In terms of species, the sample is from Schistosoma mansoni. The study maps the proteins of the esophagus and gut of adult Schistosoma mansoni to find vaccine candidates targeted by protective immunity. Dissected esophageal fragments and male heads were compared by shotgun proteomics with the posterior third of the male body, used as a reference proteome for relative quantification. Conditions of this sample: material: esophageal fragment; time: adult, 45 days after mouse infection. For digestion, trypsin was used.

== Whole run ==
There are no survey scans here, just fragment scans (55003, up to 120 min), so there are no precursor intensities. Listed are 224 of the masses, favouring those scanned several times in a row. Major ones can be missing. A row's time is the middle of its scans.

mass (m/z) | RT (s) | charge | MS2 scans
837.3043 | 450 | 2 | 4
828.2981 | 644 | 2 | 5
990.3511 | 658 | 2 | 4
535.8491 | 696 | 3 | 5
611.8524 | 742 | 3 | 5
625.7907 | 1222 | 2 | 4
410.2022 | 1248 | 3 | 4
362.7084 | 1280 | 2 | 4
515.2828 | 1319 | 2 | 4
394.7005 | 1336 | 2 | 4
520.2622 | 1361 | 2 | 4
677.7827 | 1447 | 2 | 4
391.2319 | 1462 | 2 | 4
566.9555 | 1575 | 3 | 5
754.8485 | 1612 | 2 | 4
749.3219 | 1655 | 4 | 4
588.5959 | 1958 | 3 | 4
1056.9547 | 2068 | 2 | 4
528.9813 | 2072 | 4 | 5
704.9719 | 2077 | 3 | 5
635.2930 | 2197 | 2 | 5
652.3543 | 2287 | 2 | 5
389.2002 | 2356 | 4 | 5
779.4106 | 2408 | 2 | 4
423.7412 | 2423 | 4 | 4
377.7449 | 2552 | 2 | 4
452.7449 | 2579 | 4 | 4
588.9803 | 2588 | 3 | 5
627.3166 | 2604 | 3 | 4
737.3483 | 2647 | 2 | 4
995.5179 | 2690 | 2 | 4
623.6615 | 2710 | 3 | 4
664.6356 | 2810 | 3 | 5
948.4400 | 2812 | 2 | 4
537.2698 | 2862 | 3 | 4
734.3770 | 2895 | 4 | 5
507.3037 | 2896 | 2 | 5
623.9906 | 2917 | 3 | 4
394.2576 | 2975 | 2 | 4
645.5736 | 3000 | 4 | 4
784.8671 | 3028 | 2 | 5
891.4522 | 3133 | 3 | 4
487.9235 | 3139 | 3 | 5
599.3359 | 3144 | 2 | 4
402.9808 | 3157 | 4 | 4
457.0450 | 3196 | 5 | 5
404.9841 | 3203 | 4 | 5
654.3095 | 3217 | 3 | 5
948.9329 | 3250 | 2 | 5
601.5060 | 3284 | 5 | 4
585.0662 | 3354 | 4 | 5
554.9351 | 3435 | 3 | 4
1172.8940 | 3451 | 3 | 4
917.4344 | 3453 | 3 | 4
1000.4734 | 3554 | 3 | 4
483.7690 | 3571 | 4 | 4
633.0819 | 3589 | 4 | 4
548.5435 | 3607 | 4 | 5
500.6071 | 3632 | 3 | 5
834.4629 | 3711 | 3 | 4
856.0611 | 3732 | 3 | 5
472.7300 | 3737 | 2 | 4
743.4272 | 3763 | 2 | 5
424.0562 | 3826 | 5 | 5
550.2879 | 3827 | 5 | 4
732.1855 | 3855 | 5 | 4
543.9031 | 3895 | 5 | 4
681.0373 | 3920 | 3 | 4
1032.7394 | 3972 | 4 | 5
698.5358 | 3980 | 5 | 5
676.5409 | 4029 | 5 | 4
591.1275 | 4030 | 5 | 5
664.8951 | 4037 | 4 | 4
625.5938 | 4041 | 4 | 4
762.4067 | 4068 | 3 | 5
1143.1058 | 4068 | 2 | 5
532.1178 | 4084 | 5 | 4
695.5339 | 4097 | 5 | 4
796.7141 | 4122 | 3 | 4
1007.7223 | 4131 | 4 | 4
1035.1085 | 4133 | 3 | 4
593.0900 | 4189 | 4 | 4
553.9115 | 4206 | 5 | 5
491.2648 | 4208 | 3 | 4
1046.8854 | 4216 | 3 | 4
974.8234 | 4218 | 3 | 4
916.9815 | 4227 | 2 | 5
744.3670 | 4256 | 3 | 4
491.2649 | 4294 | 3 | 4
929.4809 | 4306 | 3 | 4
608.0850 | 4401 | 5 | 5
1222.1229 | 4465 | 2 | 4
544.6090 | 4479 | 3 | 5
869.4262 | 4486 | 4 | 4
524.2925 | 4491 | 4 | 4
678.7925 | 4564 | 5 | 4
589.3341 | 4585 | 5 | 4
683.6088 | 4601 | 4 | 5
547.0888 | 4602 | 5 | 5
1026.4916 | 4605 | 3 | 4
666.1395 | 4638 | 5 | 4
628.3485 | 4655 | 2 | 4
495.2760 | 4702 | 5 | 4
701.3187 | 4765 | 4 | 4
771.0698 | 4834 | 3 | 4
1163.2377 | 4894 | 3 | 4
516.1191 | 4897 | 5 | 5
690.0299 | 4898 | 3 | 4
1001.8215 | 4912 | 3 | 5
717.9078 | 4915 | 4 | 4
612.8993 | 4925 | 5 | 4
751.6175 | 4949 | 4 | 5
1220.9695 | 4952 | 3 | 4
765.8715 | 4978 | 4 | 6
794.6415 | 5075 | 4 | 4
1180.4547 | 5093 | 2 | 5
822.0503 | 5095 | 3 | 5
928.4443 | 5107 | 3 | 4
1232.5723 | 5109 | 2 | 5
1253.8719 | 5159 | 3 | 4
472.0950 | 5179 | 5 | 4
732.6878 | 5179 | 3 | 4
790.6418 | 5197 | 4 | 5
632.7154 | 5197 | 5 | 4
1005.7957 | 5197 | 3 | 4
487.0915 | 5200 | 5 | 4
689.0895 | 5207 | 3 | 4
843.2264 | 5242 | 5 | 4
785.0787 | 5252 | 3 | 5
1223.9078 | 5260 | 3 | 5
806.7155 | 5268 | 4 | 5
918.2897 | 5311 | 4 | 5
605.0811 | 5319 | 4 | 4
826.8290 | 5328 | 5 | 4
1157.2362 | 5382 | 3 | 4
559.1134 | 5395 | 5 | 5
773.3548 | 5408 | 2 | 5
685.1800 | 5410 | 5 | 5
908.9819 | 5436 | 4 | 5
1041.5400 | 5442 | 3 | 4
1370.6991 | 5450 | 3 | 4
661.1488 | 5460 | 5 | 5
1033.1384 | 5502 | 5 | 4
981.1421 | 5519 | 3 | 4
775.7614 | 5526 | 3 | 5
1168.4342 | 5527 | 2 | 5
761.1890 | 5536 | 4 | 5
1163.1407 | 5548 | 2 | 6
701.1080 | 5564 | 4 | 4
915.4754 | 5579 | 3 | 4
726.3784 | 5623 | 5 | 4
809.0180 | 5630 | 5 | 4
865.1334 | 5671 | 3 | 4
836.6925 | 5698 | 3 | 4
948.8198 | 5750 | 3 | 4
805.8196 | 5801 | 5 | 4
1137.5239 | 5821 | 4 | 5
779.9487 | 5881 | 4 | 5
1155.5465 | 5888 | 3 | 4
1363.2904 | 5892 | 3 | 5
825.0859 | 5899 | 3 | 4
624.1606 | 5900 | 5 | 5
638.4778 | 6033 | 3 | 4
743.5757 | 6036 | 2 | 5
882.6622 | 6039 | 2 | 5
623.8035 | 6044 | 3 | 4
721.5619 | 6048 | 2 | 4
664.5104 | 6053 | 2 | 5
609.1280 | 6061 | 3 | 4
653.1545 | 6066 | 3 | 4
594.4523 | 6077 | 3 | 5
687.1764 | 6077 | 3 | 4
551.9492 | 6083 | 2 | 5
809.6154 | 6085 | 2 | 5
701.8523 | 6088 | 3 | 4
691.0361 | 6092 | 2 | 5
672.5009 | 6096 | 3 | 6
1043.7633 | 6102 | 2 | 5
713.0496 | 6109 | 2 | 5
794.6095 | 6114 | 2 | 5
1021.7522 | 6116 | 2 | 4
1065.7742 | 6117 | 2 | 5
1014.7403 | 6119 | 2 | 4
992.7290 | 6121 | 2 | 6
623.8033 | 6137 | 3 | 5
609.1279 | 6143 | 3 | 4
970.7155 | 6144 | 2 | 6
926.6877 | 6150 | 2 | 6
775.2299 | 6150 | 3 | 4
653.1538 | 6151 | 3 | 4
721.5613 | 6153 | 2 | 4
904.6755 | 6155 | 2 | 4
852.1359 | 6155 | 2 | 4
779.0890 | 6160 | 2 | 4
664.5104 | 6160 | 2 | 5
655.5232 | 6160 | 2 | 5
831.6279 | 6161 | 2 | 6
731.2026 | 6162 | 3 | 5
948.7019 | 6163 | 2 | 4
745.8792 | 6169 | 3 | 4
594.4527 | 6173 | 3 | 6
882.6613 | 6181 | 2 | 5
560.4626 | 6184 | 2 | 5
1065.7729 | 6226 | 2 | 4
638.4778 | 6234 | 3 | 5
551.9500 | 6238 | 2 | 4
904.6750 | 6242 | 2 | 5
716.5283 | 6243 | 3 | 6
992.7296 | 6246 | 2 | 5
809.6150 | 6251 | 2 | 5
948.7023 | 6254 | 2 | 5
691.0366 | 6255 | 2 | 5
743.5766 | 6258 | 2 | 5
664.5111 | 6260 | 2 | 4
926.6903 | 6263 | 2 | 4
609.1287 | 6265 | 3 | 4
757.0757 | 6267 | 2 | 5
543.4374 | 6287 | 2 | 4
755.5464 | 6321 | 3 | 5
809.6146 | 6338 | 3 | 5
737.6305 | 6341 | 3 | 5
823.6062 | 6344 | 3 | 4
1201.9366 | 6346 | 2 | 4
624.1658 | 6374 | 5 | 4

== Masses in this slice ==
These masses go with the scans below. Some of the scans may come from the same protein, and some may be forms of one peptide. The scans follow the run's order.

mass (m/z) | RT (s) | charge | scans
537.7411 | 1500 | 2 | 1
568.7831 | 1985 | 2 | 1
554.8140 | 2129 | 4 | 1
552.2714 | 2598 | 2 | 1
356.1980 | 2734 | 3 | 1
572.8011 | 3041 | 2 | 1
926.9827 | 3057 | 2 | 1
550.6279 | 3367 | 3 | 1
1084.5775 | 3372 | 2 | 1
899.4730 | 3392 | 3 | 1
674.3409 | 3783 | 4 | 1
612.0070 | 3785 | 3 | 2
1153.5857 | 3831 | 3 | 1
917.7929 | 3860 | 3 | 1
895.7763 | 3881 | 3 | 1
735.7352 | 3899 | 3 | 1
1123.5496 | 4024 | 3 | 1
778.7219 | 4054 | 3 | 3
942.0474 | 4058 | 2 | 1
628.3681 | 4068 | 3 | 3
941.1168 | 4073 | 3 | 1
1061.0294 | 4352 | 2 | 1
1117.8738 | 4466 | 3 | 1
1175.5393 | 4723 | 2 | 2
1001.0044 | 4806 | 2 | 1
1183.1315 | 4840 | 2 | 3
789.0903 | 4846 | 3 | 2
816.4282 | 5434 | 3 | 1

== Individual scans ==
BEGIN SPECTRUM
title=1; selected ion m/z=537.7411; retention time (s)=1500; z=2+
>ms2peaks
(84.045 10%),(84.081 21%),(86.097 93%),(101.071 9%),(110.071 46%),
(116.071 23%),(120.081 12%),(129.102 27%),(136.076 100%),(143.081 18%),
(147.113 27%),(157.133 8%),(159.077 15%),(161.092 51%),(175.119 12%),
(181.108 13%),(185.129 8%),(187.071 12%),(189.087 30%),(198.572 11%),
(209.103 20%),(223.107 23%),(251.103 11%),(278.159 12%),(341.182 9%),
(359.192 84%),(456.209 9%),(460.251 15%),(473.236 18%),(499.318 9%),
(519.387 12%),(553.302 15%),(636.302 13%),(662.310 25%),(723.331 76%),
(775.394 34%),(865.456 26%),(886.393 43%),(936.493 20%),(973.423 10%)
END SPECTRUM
Ion assignments:
  147.113 y1 +K
  359.192 y3 +PD
  473.236 y4 +N
  636.302 y5 +Y
  723.331 y6 +S
  886.393 y7 +Y
  973.423 y8 +S
  189.087 b2 +TS
  129.102 y1-18
  341.182 y3-18
  456.209 y4-17
  161.092 a2
  223.107 internal-SY-28
  251.103 internal-SY
  84.081 immonium K-17
  136.076 immonium Y
Candidates, best first:
- TSYSYNPDK | 99%

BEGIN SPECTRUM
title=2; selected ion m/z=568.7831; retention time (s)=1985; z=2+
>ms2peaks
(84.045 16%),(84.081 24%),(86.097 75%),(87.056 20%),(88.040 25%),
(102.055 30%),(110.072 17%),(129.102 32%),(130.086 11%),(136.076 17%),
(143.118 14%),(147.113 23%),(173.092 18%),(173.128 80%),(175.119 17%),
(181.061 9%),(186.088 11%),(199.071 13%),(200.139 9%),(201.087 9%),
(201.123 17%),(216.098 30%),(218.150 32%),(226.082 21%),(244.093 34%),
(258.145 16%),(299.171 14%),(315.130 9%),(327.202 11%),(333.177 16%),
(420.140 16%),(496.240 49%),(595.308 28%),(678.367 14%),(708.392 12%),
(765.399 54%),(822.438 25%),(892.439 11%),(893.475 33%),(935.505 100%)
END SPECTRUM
Ion assignments:
  147.113 y1 +K
  218.150 y2 +A
  333.177 y3 +D
  496.240 y4 +Y
  595.308 y5 +V
  708.392 y6 +L
  822.438 y7 +N
  893.475 y8 +A
  244.093 b2 +NE
  315.130 b3 +A
  129.102 y1-18
  130.086 y1-17
  200.139 y2-18
  201.123 y2-17
  226.082 b2-18
  87.056 a1
  216.098 a2
  173.092 internal-EA-28
  186.088 internal-AN
  201.087 internal-EA
  299.171 internal-ANL
  327.202 internal-NLV
  84.045 immonium E-18
  84.081 immonium K-17
  86.097 immonium L/I
  88.040 immonium D
  102.055 immonium E
  136.076 immonium Y
Candidates, best first:
- NEANLVYDAK | 99%
Another precursor seems to contribute: SIGLSNFNKR, 2+, precursor 568.32. Ions: y1 175.119, b3 258.145, y5 678.367, y6 765.399, y8 935.505

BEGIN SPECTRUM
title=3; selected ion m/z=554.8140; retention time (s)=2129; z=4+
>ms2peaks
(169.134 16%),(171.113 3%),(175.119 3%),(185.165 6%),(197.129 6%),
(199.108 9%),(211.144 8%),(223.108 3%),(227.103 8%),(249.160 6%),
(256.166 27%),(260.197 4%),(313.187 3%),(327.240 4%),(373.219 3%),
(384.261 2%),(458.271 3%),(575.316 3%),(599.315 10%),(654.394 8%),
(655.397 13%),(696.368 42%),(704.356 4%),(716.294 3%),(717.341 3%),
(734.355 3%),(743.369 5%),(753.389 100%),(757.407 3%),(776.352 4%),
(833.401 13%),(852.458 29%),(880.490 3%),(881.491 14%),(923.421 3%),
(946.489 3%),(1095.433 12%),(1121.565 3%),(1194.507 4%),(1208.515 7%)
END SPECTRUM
Ion assignments:
  175.119 y1 +R
  881.491 y16(2+)
Candidates, best first:
- NLLNLSIFNSTLDLIEAGLR | 60%
- another sequence or form | 40%

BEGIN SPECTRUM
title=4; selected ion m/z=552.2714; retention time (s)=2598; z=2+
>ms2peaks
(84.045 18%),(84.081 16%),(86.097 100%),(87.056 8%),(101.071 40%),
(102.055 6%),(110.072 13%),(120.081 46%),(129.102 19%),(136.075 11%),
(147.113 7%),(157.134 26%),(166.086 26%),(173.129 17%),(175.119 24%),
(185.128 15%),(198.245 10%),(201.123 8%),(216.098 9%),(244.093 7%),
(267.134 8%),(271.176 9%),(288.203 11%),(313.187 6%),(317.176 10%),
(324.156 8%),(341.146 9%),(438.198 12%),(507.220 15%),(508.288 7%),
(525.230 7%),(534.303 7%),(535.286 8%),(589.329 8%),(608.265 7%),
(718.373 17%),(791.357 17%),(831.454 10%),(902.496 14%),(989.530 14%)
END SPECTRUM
Ion assignments:
  166.086 y1 +F
  267.134 y2 +T
  791.357 y7
  185.128 b2 +LA
  313.187 b3 +Q
  157.134 a2
  324.156 internal-PPE
  341.146 internal-PEN
  438.198 internal-PPEN
  525.230 internal-PPENS
  84.045 immonium E-18
  86.097 immonium L/I
  87.056 immonium N
  101.071 immonium Q
  102.055 immonium E
  120.081 immonium F
Candidates, best first:
- LAQPPENSTF | 90%

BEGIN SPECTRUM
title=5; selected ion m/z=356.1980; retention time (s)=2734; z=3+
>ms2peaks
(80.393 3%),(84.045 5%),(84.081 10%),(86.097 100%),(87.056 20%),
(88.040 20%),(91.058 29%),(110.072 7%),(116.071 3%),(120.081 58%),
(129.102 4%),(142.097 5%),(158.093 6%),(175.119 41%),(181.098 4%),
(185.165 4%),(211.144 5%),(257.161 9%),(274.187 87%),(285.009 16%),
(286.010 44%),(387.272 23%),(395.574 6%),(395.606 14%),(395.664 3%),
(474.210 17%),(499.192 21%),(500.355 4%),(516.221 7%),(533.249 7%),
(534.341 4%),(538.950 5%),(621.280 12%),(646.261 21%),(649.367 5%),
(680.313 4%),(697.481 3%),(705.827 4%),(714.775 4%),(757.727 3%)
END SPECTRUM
Ion assignments:
  175.119 y1 +R
  274.187 y2 +V
  387.272 y3 +I
  534.341 y4 +F
  649.367 y5 +D
  533.249 b4
  680.313 b5 +F
  158.093 y1-17
  257.161 y2-17
  516.221 b4-17
  87.056 a1
  86.097 immonium L/I
  88.040 immonium D
  120.081 immonium F
Candidates, best first:
- NFRDFIVR | 99%

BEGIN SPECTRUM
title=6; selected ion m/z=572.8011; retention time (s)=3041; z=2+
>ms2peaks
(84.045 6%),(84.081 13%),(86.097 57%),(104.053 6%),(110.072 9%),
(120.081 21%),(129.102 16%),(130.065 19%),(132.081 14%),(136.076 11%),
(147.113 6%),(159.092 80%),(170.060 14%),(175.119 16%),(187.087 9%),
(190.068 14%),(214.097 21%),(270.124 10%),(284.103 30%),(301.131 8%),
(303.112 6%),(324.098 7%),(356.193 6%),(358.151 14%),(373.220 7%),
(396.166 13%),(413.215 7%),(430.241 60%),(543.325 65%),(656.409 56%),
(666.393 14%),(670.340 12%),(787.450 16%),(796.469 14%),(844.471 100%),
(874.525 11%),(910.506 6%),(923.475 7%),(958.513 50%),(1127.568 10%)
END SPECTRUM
Ion assignments:
  175.119 y1 +R
  373.220 y3 +PT
  430.241 y4 +G
  543.325 y5 +L
  656.409 y6 +I
  787.450 y7 +M
  844.471 y8 +G
  958.513 y9 +N
  301.131 b2 +WN
  358.151 b3 +G
  356.193 y3-17
  413.215 y4-17
  284.103 b2-17
  303.112 internal-NGM
  86.097 immonium L/I
  104.053 immonium M
  159.092 immonium W
Candidates, best first:
- WNGMILGPTR | 99%

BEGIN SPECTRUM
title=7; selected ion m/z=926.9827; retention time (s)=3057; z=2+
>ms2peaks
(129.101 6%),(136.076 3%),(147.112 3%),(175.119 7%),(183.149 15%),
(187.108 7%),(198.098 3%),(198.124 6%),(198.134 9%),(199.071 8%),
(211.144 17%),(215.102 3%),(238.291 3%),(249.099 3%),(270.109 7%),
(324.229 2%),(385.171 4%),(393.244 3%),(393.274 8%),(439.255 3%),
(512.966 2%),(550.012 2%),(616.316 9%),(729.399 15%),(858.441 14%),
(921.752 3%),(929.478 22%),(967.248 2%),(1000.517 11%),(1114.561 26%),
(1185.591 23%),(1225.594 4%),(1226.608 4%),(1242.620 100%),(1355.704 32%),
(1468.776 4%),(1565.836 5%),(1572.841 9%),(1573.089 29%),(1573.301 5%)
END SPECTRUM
Ion assignments:
  175.119 y1 +R
  616.316 y5
  729.399 y6 +L
  858.441 y7 +E
  929.478 y8 +A
  1000.517 y9 +A
  1114.561 y10 +N
  1185.591 y11 +A
  1242.620 y12 +G
  1355.704 y13 +L
  1468.776 y14 +L
  1565.836 y15 +P
  385.171 b4
  1225.594 y12-17
  199.071 b2-18
  270.109 b3-18
  183.149 internal-PL-28
  211.144 internal-PL
  324.229 internal-PLL
Candidates, best first:
- DTAPLLGANAAELNAQQR | 99%

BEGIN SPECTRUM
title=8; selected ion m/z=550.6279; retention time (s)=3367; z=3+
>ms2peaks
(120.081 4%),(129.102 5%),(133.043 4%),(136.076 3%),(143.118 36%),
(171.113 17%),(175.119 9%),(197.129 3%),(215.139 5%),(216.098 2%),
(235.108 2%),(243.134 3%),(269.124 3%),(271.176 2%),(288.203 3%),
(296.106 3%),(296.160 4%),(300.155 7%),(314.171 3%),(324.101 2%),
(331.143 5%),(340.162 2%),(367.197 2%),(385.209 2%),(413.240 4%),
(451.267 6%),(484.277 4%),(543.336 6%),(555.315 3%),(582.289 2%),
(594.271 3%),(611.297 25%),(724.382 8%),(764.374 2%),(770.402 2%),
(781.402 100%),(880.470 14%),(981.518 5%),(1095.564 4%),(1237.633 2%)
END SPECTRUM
Ion assignments:
  175.119 y1 +R
  288.203 y2 +I
  451.267 y3 +Y
  611.297 y4 +C(+57.02)
  724.382 y5 +I
  781.402 y6 +G
  880.470 y7 +V
  981.518 y8 +T
  1095.564 y9 +N
  1237.633 y11 +AA
  171.113 b2 +AV
  300.155 b3 +E
  413.240 b4 +L
  484.277 b5 +A
  555.315 b6 +A
  770.402 b8 +NT
  271.176 y2-17
  594.271 y4-17
  764.374 y6-17
  143.118 a2
  215.139 internal-EL-28
  216.098 internal-NT
  243.134 internal-EL
  296.106 internal-C(+57.02)Y-28
  296.160 internal-ELA-18
  314.171 internal-ELA
  324.101 internal-C(+57.02)Y
  331.143 internal-GIC(+57.02)
  385.209 internal-ELAA
  133.043 immonium C(cam)
  136.076 immonium Y
Candidates, best first:
- AVELAANTVGIC(+57.02)YIR | 99%

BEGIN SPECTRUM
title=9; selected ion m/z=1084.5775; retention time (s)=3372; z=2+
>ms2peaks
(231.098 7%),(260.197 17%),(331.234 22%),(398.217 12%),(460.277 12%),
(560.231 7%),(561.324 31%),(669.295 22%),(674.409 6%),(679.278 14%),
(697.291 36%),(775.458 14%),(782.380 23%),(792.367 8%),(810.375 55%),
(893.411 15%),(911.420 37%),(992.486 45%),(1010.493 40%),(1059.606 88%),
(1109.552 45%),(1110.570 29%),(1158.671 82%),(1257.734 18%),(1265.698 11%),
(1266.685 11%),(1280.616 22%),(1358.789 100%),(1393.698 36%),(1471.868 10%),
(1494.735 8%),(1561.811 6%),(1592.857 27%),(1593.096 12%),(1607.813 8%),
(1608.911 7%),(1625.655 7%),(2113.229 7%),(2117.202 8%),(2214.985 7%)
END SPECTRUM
Ion assignments:
  260.197 y2 +LK
  331.234 y3 +A
  460.277 y4 +E
  561.324 y5 +T
  674.409 y6 +L
  775.458 y7 +T
  1059.606 y11
  1158.671 y12 +V
  1257.734 y13 +V
  1358.789 y14 +T
  1471.868 y15 +L
  1608.911 y16 +H
  560.231 b7
  697.291 b8 +H
  810.375 b9 +L
  911.420 b10 +T
  1010.493 b11 +V
  1109.552 b12 +V
  1280.616 b15 +GGG
  1393.698 b16 +I
  1494.735 b17 +T
  679.278 b8-18
  792.367 b9-18
  893.411 b10-18
  992.486 b11-18
  669.295 a8
  782.380 a9
  231.098 internal-TE
Candidates, best first:
- TAGSAGDHLTVVGGGITLTEALK | 99%

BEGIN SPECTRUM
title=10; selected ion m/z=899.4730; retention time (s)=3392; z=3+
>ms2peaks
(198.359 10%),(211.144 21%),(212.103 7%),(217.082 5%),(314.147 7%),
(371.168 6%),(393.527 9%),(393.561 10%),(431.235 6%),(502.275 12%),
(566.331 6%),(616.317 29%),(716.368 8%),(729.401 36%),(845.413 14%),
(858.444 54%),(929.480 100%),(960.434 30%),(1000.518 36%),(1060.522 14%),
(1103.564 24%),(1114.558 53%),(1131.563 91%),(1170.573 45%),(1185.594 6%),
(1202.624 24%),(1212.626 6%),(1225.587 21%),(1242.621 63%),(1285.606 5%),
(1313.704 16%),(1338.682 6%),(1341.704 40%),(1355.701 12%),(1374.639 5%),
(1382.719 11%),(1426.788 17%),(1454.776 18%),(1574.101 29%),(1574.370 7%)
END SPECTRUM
Against scan 7, this peptide measures about 843.45 Da heavier. The peaks in common include scan 7's y6, y7, y8, y9, y10, y11, y12 and y13.
Ion assignments:
  431.235 y3 +QQR
  502.275 y4 +A
  616.317 y5 +N
  729.401 y6 +L
  858.444 y7 +E
  929.480 y8 +A
  1000.518 y9 +A
  1114.558 y10 +N
  1185.594 y11 +A
  1242.621 y12 +G
  1355.701 y13 +L
  1060.522 b10
  1131.563 b11 +A
  1341.704 b13 +PL
  1454.776 b14 +L
  1225.587 y12-17
  1338.682 y13-17
  1103.564 a11
  1313.704 a13
  1426.788 a14
  211.144 internal-PL
  217.082 internal-SE
  314.147 internal-NAQ
  566.331 internal-PLLGAN
Candidates, best first:
- ASSLSELRDTAPLLGANAAELNAQQR | 99%

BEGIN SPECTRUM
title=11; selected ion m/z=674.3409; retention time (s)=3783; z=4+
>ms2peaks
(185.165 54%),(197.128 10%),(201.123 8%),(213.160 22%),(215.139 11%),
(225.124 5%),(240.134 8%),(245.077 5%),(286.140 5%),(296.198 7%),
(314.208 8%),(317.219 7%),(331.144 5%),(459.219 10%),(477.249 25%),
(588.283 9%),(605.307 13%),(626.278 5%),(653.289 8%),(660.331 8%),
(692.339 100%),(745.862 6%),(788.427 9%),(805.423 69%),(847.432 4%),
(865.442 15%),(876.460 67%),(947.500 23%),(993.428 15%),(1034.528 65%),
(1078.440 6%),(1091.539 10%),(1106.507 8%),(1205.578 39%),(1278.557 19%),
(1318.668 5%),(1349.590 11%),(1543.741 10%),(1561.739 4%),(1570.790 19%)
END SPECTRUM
Ion assignments:
  317.219 y3 +GIK
  477.249 y4 +C(+57.02)
  605.307 y5 +Q
  692.339 y6 +S
  805.423 y7 +L
  876.460 y8 +A
  947.500 y9 +A
  1034.528 y10 +S
  660.331 y13(2+) +DAV
  213.160 b2 +VL
  314.208 b3 +T
  865.442 b8
  1091.539 b10 +PE
  1205.578 b12 +GG
  1318.668 b13 +I
  745.862 b15(2+) +GD
  1561.739 b16 +A
  588.283 y5-17
  296.198 b3-18
  847.432 b8-18
  1543.741 b16-18
  185.165 a2
  197.128 internal-LT-18
  201.123 internal-TV
  215.139 internal-LT
  245.077 internal-ED
  286.140 internal-IGD
  331.144 internal-C(+57.02)GI
Candidates, best first:
- VLTVEDHAPEGGIGDAVSAALSQC(+57.02)GIK | 99%

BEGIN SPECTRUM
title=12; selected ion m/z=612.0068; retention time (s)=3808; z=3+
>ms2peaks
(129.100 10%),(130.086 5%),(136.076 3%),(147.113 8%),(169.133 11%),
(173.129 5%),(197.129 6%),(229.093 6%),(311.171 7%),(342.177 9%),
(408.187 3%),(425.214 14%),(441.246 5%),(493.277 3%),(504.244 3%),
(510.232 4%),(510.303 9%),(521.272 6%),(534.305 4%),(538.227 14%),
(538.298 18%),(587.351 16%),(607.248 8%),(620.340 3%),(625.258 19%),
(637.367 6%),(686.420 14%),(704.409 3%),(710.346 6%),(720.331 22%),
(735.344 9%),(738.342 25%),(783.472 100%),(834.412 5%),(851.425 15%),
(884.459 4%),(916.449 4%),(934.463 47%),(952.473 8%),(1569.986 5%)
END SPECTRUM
Ion assignments:
  147.113 y1 +K
  587.351 y5
  686.420 y6 +V
  783.472 y7 +P
  538.227 b5
  625.258 b6 +S
  738.342 b7 +L
  851.425 b8 +I
  952.473 b9 +T
  130.086 y1-17
  607.248 b6-18
  720.331 b7-18
  934.463 b9-18
  510.232 a5
  710.346 a7
  169.133 internal-VP-28
  197.129 internal-VP
  229.093 internal-NN
  311.171 internal-PVN
  342.177 internal-NNL
  425.214 internal-PVNN
  441.246 internal-VNNL
  538.298 internal-PVNNL
  637.367 internal-PVNNLV
Candidates, best first:
- DDGLHSLITVPVNNLVK | 99%

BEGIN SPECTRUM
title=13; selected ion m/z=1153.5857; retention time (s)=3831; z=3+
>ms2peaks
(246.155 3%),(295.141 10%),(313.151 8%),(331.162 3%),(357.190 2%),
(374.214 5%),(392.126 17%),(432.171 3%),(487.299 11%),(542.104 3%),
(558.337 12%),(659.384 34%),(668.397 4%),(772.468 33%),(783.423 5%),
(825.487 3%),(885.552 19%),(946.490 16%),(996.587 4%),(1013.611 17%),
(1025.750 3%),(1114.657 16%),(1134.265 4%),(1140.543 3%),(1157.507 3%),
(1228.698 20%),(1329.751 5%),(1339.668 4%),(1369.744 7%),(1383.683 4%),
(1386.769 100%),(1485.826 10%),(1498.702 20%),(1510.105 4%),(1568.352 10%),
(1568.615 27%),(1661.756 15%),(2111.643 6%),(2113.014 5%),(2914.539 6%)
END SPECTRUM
Ion assignments:
  246.155 y2 +AR
  374.214 y3 +Q
  487.299 y4 +L
  558.337 y5 +A
  659.384 y6 +T
  772.468 y7 +I
  885.552 y8 +L
  1013.611 y9 +Q
  1114.657 y10 +T
  1228.698 y11 +N
  1329.751 y12 +T
  1386.769 y13 +G
  1485.826 y14 +V
  1157.507 b10
  1383.683 b12 +II
  1498.702 b13 +D
  1661.756 b14 +Y
  357.190 y3-17
  996.587 y9-17
  1369.744 y13-17
  295.141 internal-PNT-18
  313.151 internal-PNT
  668.397 internal-PDKTII
Candidates, best first:
- TSYSYNPDKTIIDYPNTVGTNTQLITALQAR | 99%

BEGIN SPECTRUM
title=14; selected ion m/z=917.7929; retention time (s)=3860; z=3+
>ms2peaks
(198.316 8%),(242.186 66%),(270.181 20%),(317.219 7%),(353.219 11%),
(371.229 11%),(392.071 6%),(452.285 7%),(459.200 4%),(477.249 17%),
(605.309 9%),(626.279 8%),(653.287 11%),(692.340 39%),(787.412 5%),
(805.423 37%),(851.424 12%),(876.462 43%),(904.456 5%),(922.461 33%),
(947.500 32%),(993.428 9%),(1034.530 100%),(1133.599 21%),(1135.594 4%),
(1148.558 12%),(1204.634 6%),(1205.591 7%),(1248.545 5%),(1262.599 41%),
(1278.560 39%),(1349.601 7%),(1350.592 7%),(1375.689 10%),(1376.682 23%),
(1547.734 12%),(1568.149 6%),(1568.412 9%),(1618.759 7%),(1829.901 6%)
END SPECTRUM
Against scan 11, this peptide measures about 57.02 Da heavier. Recurring here: scan 11's y3, y4, y5, y6, y7, y8, y9 and y10. Shifted by that mass: scan 11's b2 to 270.181, b3 to 371.229, b8 to 922.461, b10 to 1148.558, b12 to 1262.599.
Ion assignments:
  317.219 y3 +GIK
  477.249 y4 +C(+57.02)
  605.309 y5 +Q
  692.340 y6 +S
  805.423 y7 +L
  876.462 y8 +A
  947.500 y9 +A
  1034.530 y10 +S
  1133.599 y11 +V
  1204.634 y12 +A
  1376.682 y14 +GD
  1829.901 y19
  270.181 b2 +(+57.02)-VL
  371.229 b3 +T
  851.424 b7
  922.461 b8 +A
  1148.558 b10 +PE
  1262.599 b12 +GG
  1375.689 b13 +I
  1547.734 b15 +GD
  1618.759 b16 +A
  787.412 y7-18
  353.219 b3-18
  452.285 b4-18
  904.456 b8-18
  242.186 a2
  459.200 internal-QC(+57.02)GI
Candidates, best first:
- (+57.02)-VLTVEDHAPEGGIGDAVSAALSQC(+57.02)GIK | 70%
- another sequence or form | 30%

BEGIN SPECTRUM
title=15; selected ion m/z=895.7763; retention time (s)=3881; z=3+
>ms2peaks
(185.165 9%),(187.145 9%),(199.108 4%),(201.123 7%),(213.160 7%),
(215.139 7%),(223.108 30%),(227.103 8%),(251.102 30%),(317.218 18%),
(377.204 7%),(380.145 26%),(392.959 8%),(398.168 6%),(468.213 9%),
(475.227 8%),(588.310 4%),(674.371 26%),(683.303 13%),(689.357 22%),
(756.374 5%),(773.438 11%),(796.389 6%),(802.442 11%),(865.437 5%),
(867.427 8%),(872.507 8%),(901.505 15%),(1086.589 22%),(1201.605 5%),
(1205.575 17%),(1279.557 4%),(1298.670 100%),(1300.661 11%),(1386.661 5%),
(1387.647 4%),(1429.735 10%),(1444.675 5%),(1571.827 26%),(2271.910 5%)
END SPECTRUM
Ion assignments:
  317.218 y3 +GIK
  468.213 y4 +C(+47.98)
  683.303 y6 +SQ
  796.389 y7 +L
  867.427 y8 +A
  213.160 b2 +VL
  865.437 b8
  1205.575 b12
  1300.661 b13-18
  185.165 a2
Candidates, best first:
- VLTVEDHAPEGGIGDAVSAALSQC(+47.98)GIK | 40%
- another sequence or form | 60%

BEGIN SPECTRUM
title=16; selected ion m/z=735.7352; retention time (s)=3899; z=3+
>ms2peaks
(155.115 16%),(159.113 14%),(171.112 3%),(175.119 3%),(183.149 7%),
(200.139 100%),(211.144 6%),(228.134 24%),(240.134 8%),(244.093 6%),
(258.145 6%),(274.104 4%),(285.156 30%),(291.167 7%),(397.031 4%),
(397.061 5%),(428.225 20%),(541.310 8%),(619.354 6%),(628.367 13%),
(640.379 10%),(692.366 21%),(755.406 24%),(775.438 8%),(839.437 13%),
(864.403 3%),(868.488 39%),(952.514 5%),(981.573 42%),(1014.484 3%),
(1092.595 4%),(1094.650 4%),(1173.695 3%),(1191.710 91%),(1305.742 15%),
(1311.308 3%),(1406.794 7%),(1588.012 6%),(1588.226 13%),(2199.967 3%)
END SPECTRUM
Ion assignments:
  291.167 y3 +GSK
  428.225 y4 +H
  541.310 y5 +L
  640.379 y6 +V
  755.406 y7 +D
  868.488 y8 +I
  981.573 y9 +L
  1094.650 y10 +L
  1191.710 y11 +P
  1305.742 y12 +N
  1406.794 y13 +T
  228.134 b2 +(+57.02)-GI
  285.156 b3 +G
  1014.484 b10
  1173.695 y11-18
  952.514 y18-17(2+)
  200.139 a2
  171.112 internal-IG
  183.149 internal-PL-28
  211.144 internal-PL
  240.134 internal-GIS-18
  244.093 internal-DQ
  258.145 internal-GIS
  274.104 internal-SAD
Candidates, best first:
- (+57.02)-GIGISADQTNPLLIDVLHGSK | 70%
- another sequence or form | 30%

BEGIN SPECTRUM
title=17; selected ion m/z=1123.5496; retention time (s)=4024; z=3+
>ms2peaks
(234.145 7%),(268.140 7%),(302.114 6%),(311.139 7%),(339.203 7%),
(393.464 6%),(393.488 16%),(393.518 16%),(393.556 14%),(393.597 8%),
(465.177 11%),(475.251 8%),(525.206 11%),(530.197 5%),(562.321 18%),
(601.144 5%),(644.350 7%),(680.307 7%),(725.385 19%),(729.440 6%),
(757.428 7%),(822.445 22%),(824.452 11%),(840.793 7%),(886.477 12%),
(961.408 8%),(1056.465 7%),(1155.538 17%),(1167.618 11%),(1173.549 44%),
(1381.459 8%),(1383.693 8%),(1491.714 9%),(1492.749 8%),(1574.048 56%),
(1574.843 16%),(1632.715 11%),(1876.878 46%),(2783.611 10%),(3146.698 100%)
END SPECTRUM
Ion assignments:
  234.145 y2 +SK
  562.321 y5 +SQL
  725.385 y6 +Y
  824.452 y7 +V
  644.350 b5
  757.428 b6 +I
  886.477 b7 +E
  1173.549 b10 +GDD
  1383.693 b12 +PI
  268.140 b2-17
  1155.538 b10-18
  729.440 a6
  339.203 internal-PIQ
Candidates, best first:
- QRYPVIEGDDPIQAETDFQNDIVYSQLSK | 90%

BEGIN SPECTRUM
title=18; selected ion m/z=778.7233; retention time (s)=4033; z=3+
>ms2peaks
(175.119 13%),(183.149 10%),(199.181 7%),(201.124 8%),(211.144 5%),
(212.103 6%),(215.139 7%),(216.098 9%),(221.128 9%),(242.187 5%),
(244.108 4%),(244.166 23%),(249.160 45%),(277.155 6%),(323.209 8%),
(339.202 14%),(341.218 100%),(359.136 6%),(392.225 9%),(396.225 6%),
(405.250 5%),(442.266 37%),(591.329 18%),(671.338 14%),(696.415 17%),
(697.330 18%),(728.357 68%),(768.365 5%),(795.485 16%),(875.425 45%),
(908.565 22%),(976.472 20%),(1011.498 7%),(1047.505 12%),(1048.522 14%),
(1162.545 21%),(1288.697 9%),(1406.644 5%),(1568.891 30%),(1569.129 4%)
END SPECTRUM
Ion assignments:
  244.166 y2 +PK
  341.218 y3 +P
  442.266 y4 +T
  671.338 y7 +GGD
  728.357 y8 +G
  875.425 y9 +F
  976.472 y10 +T
  1047.505 y11 +A
  1162.545 y12 +D
  277.155 b2 +YI
  405.250 b3 +K
  591.329 b4 +W
  323.209 y3-18
  249.160 a2
  183.149 internal-PL-28
  211.144 internal-PL
  242.187 internal-IK
  244.108 internal-GW
  339.202 internal-PLQ
  359.136 internal-GWD
  396.225 internal-PLQG
  697.330 internal-PLQGWD
Candidates, best first:
- YIKWPLQGWDATFGGGDTPPK | 99%

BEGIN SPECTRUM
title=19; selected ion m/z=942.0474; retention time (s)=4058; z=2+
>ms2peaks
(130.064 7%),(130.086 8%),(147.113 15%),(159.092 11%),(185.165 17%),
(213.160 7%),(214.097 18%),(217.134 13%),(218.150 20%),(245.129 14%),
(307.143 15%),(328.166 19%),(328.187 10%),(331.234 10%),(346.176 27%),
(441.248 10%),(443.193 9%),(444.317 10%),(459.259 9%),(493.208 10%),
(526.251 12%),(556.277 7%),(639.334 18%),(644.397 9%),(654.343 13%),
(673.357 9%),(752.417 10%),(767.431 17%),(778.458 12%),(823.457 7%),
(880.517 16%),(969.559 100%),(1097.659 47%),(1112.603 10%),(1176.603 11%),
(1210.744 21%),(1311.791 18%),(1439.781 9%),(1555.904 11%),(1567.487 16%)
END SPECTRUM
Ion assignments:
  147.113 y1 +K
  218.150 y2 +A
  331.234 y3 +L
  444.317 y4 +L
  644.397 y6 +AE
  969.559 y9 +PID
  1097.659 y10 +K
  1210.744 y11 +I
  1311.791 y12 +T
  1555.904 y14 +PF
  778.458 y14(2+)
  213.160 b2 +VI
  328.187 b3 +D
  673.357 b6 +PFT
  1439.781 b13
  130.086 y1-17
  185.165 a2
  217.134 internal-PF-28
  245.129 internal-PF
  328.166 internal-PFT-18
  346.176 internal-PFT
  459.259 internal-PFTI
  526.251 internal-PIDAE
  639.334 internal-PIDAEL
Candidates, best first:
- VIDPFTIKPIDAELLAK | 99%

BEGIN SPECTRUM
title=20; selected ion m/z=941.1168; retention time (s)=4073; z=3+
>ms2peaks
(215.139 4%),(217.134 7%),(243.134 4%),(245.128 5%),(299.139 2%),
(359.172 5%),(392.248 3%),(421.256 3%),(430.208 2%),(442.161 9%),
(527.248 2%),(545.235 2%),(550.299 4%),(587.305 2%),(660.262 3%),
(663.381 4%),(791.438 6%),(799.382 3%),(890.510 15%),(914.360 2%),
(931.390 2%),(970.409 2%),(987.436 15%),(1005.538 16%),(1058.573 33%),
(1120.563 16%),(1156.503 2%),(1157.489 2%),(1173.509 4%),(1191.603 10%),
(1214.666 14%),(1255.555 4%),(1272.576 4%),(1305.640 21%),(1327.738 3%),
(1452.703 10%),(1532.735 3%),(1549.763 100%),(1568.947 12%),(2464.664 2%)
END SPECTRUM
Ion assignments:
  421.256 y3 +FVR
  550.299 y4 +E
  663.381 y5 +L
  791.438 y6 +Q
  890.510 y7 +V
  1005.538 y8 +D
  1120.563 y9 +D
  1191.603 y10 +A
  1305.640 y11 +N
  1452.703 y12 +F
  1549.763 y13 +P
  243.134 b2 +IE
  587.305 b5 +TKD
  987.436 b9
  1173.509 b10 +W
  1272.576 b11 +V
  1532.735 y13-17
  970.409 b9-17
  1156.503 b10-17
  1255.555 b11-17
  215.139 a2
  217.134 internal-PF-28
  245.128 internal-PF
  359.172 internal-PFN
  430.208 internal-PFNA
  545.235 internal-PFNAD
  660.262 internal-PFNADD
Candidates, best first:
- IETKDDNGNWVPFNADDVQLEFVR | 99%
Another precursor seems to contribute: YYDLLGVPVTATEAEIK, 2+, precursor 941.50. Ions: b3 442.161, y10 1058.573, y12 1214.666, y13 1327.738

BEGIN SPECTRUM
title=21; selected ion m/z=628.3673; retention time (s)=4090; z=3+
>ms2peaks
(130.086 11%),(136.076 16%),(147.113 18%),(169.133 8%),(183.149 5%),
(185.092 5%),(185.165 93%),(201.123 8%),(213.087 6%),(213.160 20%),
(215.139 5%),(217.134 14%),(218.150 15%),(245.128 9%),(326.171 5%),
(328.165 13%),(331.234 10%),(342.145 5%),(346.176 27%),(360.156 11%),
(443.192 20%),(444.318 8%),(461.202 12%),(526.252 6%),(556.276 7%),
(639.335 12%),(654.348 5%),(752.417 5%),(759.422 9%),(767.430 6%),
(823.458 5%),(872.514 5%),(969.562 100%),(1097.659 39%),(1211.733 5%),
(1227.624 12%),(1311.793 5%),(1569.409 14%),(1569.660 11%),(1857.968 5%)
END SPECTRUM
The same neutral mass as scan 19, at another charge. The peaks in common include that scan's b2, y1, y2, y3, y4, y9, y10 and y12.
Ion assignments:
  147.113 y1 +K
  218.150 y2 +A
  331.234 y3 +L
  444.318 y4 +L
  759.422 y7 +DAE
  872.514 y8 +I
  969.562 y9 +P
  1097.659 y10 +K
  1311.793 y12 +TI
  213.160 b2 +VI
  130.086 y1-17
  201.123 y2-17
  185.165 a2
  185.092 internal-DP-28
  213.087 internal-DP
  215.139 internal-TI
  217.134 internal-PF-28
  245.128 internal-PF
  326.171 internal-IDP
  328.165 internal-PFT-18
  346.176 internal-PFT
  360.156 internal-DPF
  461.202 internal-DPFT
  526.252 internal-PIDAE
  639.335 internal-PIDAEL
Candidates, best first:
- VIDPFTIKPIDAELLAK | 99%

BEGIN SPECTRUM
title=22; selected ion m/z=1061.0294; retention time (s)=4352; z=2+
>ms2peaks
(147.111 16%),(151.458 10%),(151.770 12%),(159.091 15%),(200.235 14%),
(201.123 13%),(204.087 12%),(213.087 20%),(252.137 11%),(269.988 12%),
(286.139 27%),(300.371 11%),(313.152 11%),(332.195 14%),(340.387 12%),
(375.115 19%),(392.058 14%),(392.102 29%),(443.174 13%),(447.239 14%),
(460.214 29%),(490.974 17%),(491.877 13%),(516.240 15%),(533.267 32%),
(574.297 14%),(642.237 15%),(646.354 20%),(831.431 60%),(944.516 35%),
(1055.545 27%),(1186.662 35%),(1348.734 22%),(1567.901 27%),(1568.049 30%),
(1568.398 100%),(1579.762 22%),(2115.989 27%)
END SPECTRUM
Ion assignments:
  147.111 y1 +K
  332.195 y3 +AN
  533.267 y5 +SN
  646.354 y6 +L
  831.431 y8 +GQ
  944.516 y9 +L
  1348.734 y12 +YLQ
  375.115 b4
  516.240 y5-17
  1055.545 y10-17
  642.237 b7-18
  286.139 internal-DLG
Candidates, best first:
- GSDDLGDLYLQLGQLSNANK | 90%

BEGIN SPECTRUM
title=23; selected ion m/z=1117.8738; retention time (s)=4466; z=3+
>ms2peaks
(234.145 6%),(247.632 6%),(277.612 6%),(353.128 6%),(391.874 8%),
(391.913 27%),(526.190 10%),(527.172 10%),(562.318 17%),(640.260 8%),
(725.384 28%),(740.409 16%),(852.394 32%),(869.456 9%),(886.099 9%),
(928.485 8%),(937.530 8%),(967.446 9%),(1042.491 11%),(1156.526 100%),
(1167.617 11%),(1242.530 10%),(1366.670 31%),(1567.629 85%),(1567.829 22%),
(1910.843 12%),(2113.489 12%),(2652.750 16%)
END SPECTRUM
Against scan 17, this peptide measures about 17.03 Da lighter. Recurring here: that scan's y2, y5 and y6. Moved by the same mass: that scan's b6 to 740.409, b7 to 869.456, b10 to 1156.526, b12 to 1366.670.
Ion assignments:
  234.145 y2 +SK
  562.318 y5 +SQL
  725.384 y6 +Y
  937.530 y8 +IV
  740.409 b6
  869.456 b7 +E
  1156.526 b10 +GDD
  1366.670 b12 +PI
Candidates, best first:
- (-17.03)-QRYPVIEGDDPIQAETDFQNDIVYSQLSK | 90%

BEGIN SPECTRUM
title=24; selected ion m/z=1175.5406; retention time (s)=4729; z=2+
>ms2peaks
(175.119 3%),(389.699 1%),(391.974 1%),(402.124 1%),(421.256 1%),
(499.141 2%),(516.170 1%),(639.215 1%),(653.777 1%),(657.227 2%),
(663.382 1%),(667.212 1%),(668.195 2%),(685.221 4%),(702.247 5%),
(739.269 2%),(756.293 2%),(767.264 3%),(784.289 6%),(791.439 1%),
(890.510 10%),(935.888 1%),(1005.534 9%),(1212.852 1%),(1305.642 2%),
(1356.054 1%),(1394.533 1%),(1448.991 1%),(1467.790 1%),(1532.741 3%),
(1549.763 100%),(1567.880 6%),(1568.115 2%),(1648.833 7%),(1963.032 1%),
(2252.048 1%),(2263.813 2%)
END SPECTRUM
Relative to scan 20, the neutral mass is about 471.26 Da lighter. Shared peaks include that scan's y3, y5, y6, y7, y8, y11 and y13. Moved by the same mass: that scan's b9 to 516.170 (b5 here), b10 to 702.247 (b6 here).
Ion assignments:
  175.119 y1 +R
  421.256 y3 +FV
  663.382 y5 +LE
  791.439 y6 +Q
  890.510 y7 +V
  1005.534 y8 +D
  1305.642 y11 +NAD
  1549.763 y13 +PF
  1648.833 y14 +V
  402.124 b4
  516.170 b5 +N
  702.247 b6 +W
  1532.741 y13-17
  499.141 b5-17
  685.221 b6-17
  784.289 b7-17
Candidates, best first:
- DDNGNWVPFNADDVQLEFVR | 99%

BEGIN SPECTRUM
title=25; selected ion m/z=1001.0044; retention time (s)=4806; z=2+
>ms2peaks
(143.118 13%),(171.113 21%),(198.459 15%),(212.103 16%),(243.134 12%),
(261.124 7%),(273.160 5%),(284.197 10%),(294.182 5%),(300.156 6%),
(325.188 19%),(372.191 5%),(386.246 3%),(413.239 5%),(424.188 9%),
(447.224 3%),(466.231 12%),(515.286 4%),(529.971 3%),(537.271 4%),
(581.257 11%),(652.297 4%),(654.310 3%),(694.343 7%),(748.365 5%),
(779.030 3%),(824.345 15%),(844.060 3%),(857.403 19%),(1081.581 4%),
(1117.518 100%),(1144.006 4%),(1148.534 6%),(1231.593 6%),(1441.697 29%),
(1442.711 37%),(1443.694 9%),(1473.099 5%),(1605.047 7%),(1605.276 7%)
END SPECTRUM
Ion assignments:
  294.182 y2 +FK
  466.231 y4 +GD
  581.257 y5 +D
  694.343 y6 +I
  857.403 y7 +Y
  1117.518 y9 +PY
  1441.697 y12 +PNL
  171.113 b2 +LG
  284.197 b3 +L
  413.239 b4 +E
  143.118 a2
  212.103 internal-PN
  243.134 internal-LE
  261.124 internal-PY
  300.156 internal-GLE
  325.188 internal-PNL
  424.188 internal-PYY
  447.224 internal-GLEF
  537.271 internal-LPYY
  652.297 internal-PYYID
  748.365 internal-PNLPYY
  1442.711 y12 M+1
Candidates, best first:
- LGLEFPNLPYYIDGDFK | 99%

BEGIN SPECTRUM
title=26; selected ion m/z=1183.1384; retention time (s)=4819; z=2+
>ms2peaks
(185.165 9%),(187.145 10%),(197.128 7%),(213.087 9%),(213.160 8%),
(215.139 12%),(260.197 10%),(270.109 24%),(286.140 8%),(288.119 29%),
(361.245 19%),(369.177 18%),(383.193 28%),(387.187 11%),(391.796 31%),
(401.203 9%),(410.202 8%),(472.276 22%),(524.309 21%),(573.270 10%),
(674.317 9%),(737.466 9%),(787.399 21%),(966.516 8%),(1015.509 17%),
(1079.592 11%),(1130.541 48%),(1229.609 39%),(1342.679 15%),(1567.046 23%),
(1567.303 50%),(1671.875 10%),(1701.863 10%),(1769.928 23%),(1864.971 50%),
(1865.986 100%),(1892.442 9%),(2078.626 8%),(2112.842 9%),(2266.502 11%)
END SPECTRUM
Ion assignments: nothing assigned
Candidates, best first: unidentified

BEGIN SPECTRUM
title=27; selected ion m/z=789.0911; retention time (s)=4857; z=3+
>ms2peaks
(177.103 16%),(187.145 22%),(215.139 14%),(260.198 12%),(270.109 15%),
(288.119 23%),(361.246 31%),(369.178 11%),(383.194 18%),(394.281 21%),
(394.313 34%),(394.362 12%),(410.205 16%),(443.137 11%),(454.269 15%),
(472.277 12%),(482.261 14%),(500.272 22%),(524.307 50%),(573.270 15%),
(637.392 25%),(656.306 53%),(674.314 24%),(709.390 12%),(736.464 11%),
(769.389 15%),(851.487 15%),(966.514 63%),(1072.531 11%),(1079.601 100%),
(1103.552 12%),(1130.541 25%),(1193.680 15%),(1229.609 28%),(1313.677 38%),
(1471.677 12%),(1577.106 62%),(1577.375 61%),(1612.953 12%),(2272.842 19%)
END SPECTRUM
Ion assignments: nothing assigned
Candidates, best first: not identified

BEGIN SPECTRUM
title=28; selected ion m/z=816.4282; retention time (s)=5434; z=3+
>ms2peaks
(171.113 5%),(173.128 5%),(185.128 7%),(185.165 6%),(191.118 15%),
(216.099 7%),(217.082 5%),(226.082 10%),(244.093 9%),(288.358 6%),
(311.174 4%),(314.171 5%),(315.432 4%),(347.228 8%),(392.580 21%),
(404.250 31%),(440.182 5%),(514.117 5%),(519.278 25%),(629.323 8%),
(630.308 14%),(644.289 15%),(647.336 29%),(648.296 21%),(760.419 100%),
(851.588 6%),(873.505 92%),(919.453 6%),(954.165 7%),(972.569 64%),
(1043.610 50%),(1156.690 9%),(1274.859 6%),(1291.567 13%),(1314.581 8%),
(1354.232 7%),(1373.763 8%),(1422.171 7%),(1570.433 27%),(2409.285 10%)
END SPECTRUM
Ion assignments:
  347.228 y3 +SIK
  404.250 y4 +G
  519.278 y5 +D
  647.336 y6 +Q
  760.419 y7 +I
  873.505 y8 +L
  972.569 y9 +V
  1043.610 y10 +A
  1156.690 y11 +L
  648.296 b6
  919.453 b9 +ASL
  1291.567 b12 +ENE
  629.323 y6-18
  630.308 y6-17
  191.118 a2
  171.113 internal-VA
  185.128 internal-LA
  216.099 internal-TN
  217.082 internal-DT
  226.082 internal-EN-18
  244.093 internal-EN
  314.171 internal-ELA
Candidates, best first:
- AFDTNVASLENELAVLIQDGSIK | 99%

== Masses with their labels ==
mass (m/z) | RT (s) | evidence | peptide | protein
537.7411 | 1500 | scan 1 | TSYSYNPDK | Dolichyl-diphosphooligosaccharide--protein glycosyltransferase 48 kDa subunit (G4V7R9)
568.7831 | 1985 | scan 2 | NEANLVYDAK | Putative cop9 signalosome complex subunit (A0A3Q0KN54)
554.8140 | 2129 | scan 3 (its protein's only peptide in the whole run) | NLLNLSIFNSTLDLIEAGLR (uncertain) | Rap-GAP domain-containing protein (A0A5K4FCM0), if the peptide is right (rests on one peptide)
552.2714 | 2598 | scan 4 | LAQPPENSTF | Ubiquitin conjugating enzyme variant (Q2MK72)
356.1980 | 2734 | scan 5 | NFRDFIVR | SBF2 domain-containing protein (G4M0L4)
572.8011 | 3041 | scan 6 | WNGMILGPTR | Ubiquitin conjugating enzyme variant (Q2MK72)
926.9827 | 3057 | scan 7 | DTAPLLGANAAELNAQQR | Putative cop9 signalosome complex subunit (A0A3Q0KN54)
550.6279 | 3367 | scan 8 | AVELAANTVGIC(+57.02)YIR | transketolase (A0A5K4F1T0)
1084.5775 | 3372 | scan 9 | TAGSAGDHLTVVGGGITLTEALK | transketolase (A0A5K4F1T0)
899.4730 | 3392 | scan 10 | ASSLSELRDTAPLLGANAAELNAQQR | Putative cop9 signalosome complex subunit (A0A3Q0KN54)
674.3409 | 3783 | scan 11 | VLTVEDHAPEGGIGDAVSAALSQC(+57.02)GIK | transketolase (A0A5K4F1T0)
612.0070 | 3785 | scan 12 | DDGLHSLITVPVNNLVK | Dolichyl-diphosphooligosaccharide--protein glycosyltransferase 48 kDa subunit (G4V7R9)
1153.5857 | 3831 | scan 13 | TSYSYNPDKTIIDYPNTVGTNTQLITALQAR | Dolichyl-diphosphooligosaccharide--protein glycosyltransferase 48 kDa subunit (G4V7R9)
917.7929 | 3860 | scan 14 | (+57.02)-VLTVEDHAPEGGIGDAVSAALSQC(+57.02)GIK (uncertain) | transketolase (A0A5K4F1T0), if the peptide is right
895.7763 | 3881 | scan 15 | VLTVEDHAPEGGIGDAVSAALSQC(+47.98)GIK (only a guess) | transketolase (A0A5K4F1T0), if the peptide is right
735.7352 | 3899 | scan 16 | (+57.02)-GIGISADQTNPLLIDVLHGSK (uncertain) | Dolichyl-diphosphooligosaccharide--protein glycosyltransferase 48 kDa subunit (G4V7R9), if the peptide is right
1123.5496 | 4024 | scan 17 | QRYPVIEGDDPIQAETDFQNDIVYSQLSK | SBF2 domain-containing protein (G4M0L4)
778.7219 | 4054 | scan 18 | YIKWPLQGWDATFGGGDTPPK | Glutathione S-transferase class-mu 26 kDa isozyme (P15964)
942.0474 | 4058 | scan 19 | VIDPFTIKPIDAELLAK | transketolase (A0A5K4F1T0)
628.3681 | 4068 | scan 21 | VIDPFTIKPIDAELLAK | transketolase (A0A5K4F1T0)
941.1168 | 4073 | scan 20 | IETKDDNGNWVPFNADDVQLEFVR | Dolichyl-diphosphooligosaccharide--protein glycosyltransferase 48 kDa subunit (G4V7R9)
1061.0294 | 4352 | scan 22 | GSDDLGDLYLQLGQLSNANK | Putative cop9 signalosome complex subunit (A0A3Q0KN54)
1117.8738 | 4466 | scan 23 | (-17.03)-QRYPVIEGDDPIQAETDFQNDIVYSQLSK | SBF2 domain-containing protein (G4M0L4)
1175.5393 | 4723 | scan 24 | DDNGNWVPFNADDVQLEFVR | Dolichyl-diphosphooligosaccharide--protein glycosyltransferase 48 kDa subunit (G4V7R9)
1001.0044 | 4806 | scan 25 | LGLEFPNLPYYIDGDFK | Glutathione S-transferase class-mu 26 kDa isozyme (P15964)
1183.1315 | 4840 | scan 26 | unknown | -
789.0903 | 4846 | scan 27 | unknown | -
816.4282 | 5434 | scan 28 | AFDTNVASLENELAVLIQDGSIK | Putative cop9 signalosome complex subunit (A0A3Q0KN54)

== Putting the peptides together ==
- Scans 1, 12, 13, 20 and 24: 5 peptides of Dolichyl-diphosphooligosaccharide--protein glycosyltransferase 48 kDa subunit (G4V7R9). These scans cover residues 143-159, 197-227 and 311-334 of its 432 residues. Scan 16 may belong here too.
- Scans 2, 7, 10, 22 and 28: 5 peptides of Putative cop9 signalosome complex subunit (A0A3Q0KN54). These scans cover residues 159-168, 203-222, 264-289 and 504-526 of its 593 residues.
- Scans 4 and 6: 2 peptides of Ubiquitin conjugating enzyme variant (Q2MK72). These scans cover residues 52-61 and 140-149 of its 149 residues.
- Scans 5, 17 and 23: 2 peptides of SBF2 domain-containing protein (G4M0L4). These scans cover residues 161-168 and 275-303 of its 357 residues.
- Scans 8, 9, 11, 19 and 21: 4 peptides of transketolase (A0A5K4F1T0). These scans cover residues 455-469, 495-517, 531-547 and 556-582 of its 624 residues. Scans 14 and 15 may belong here too.
- Scans 18 and 25: 2 peptides of Glutathione S-transferase class-mu 26 kDa isozyme (P15964). These scans cover residues 48-64 and 198-218 of its 218 residues.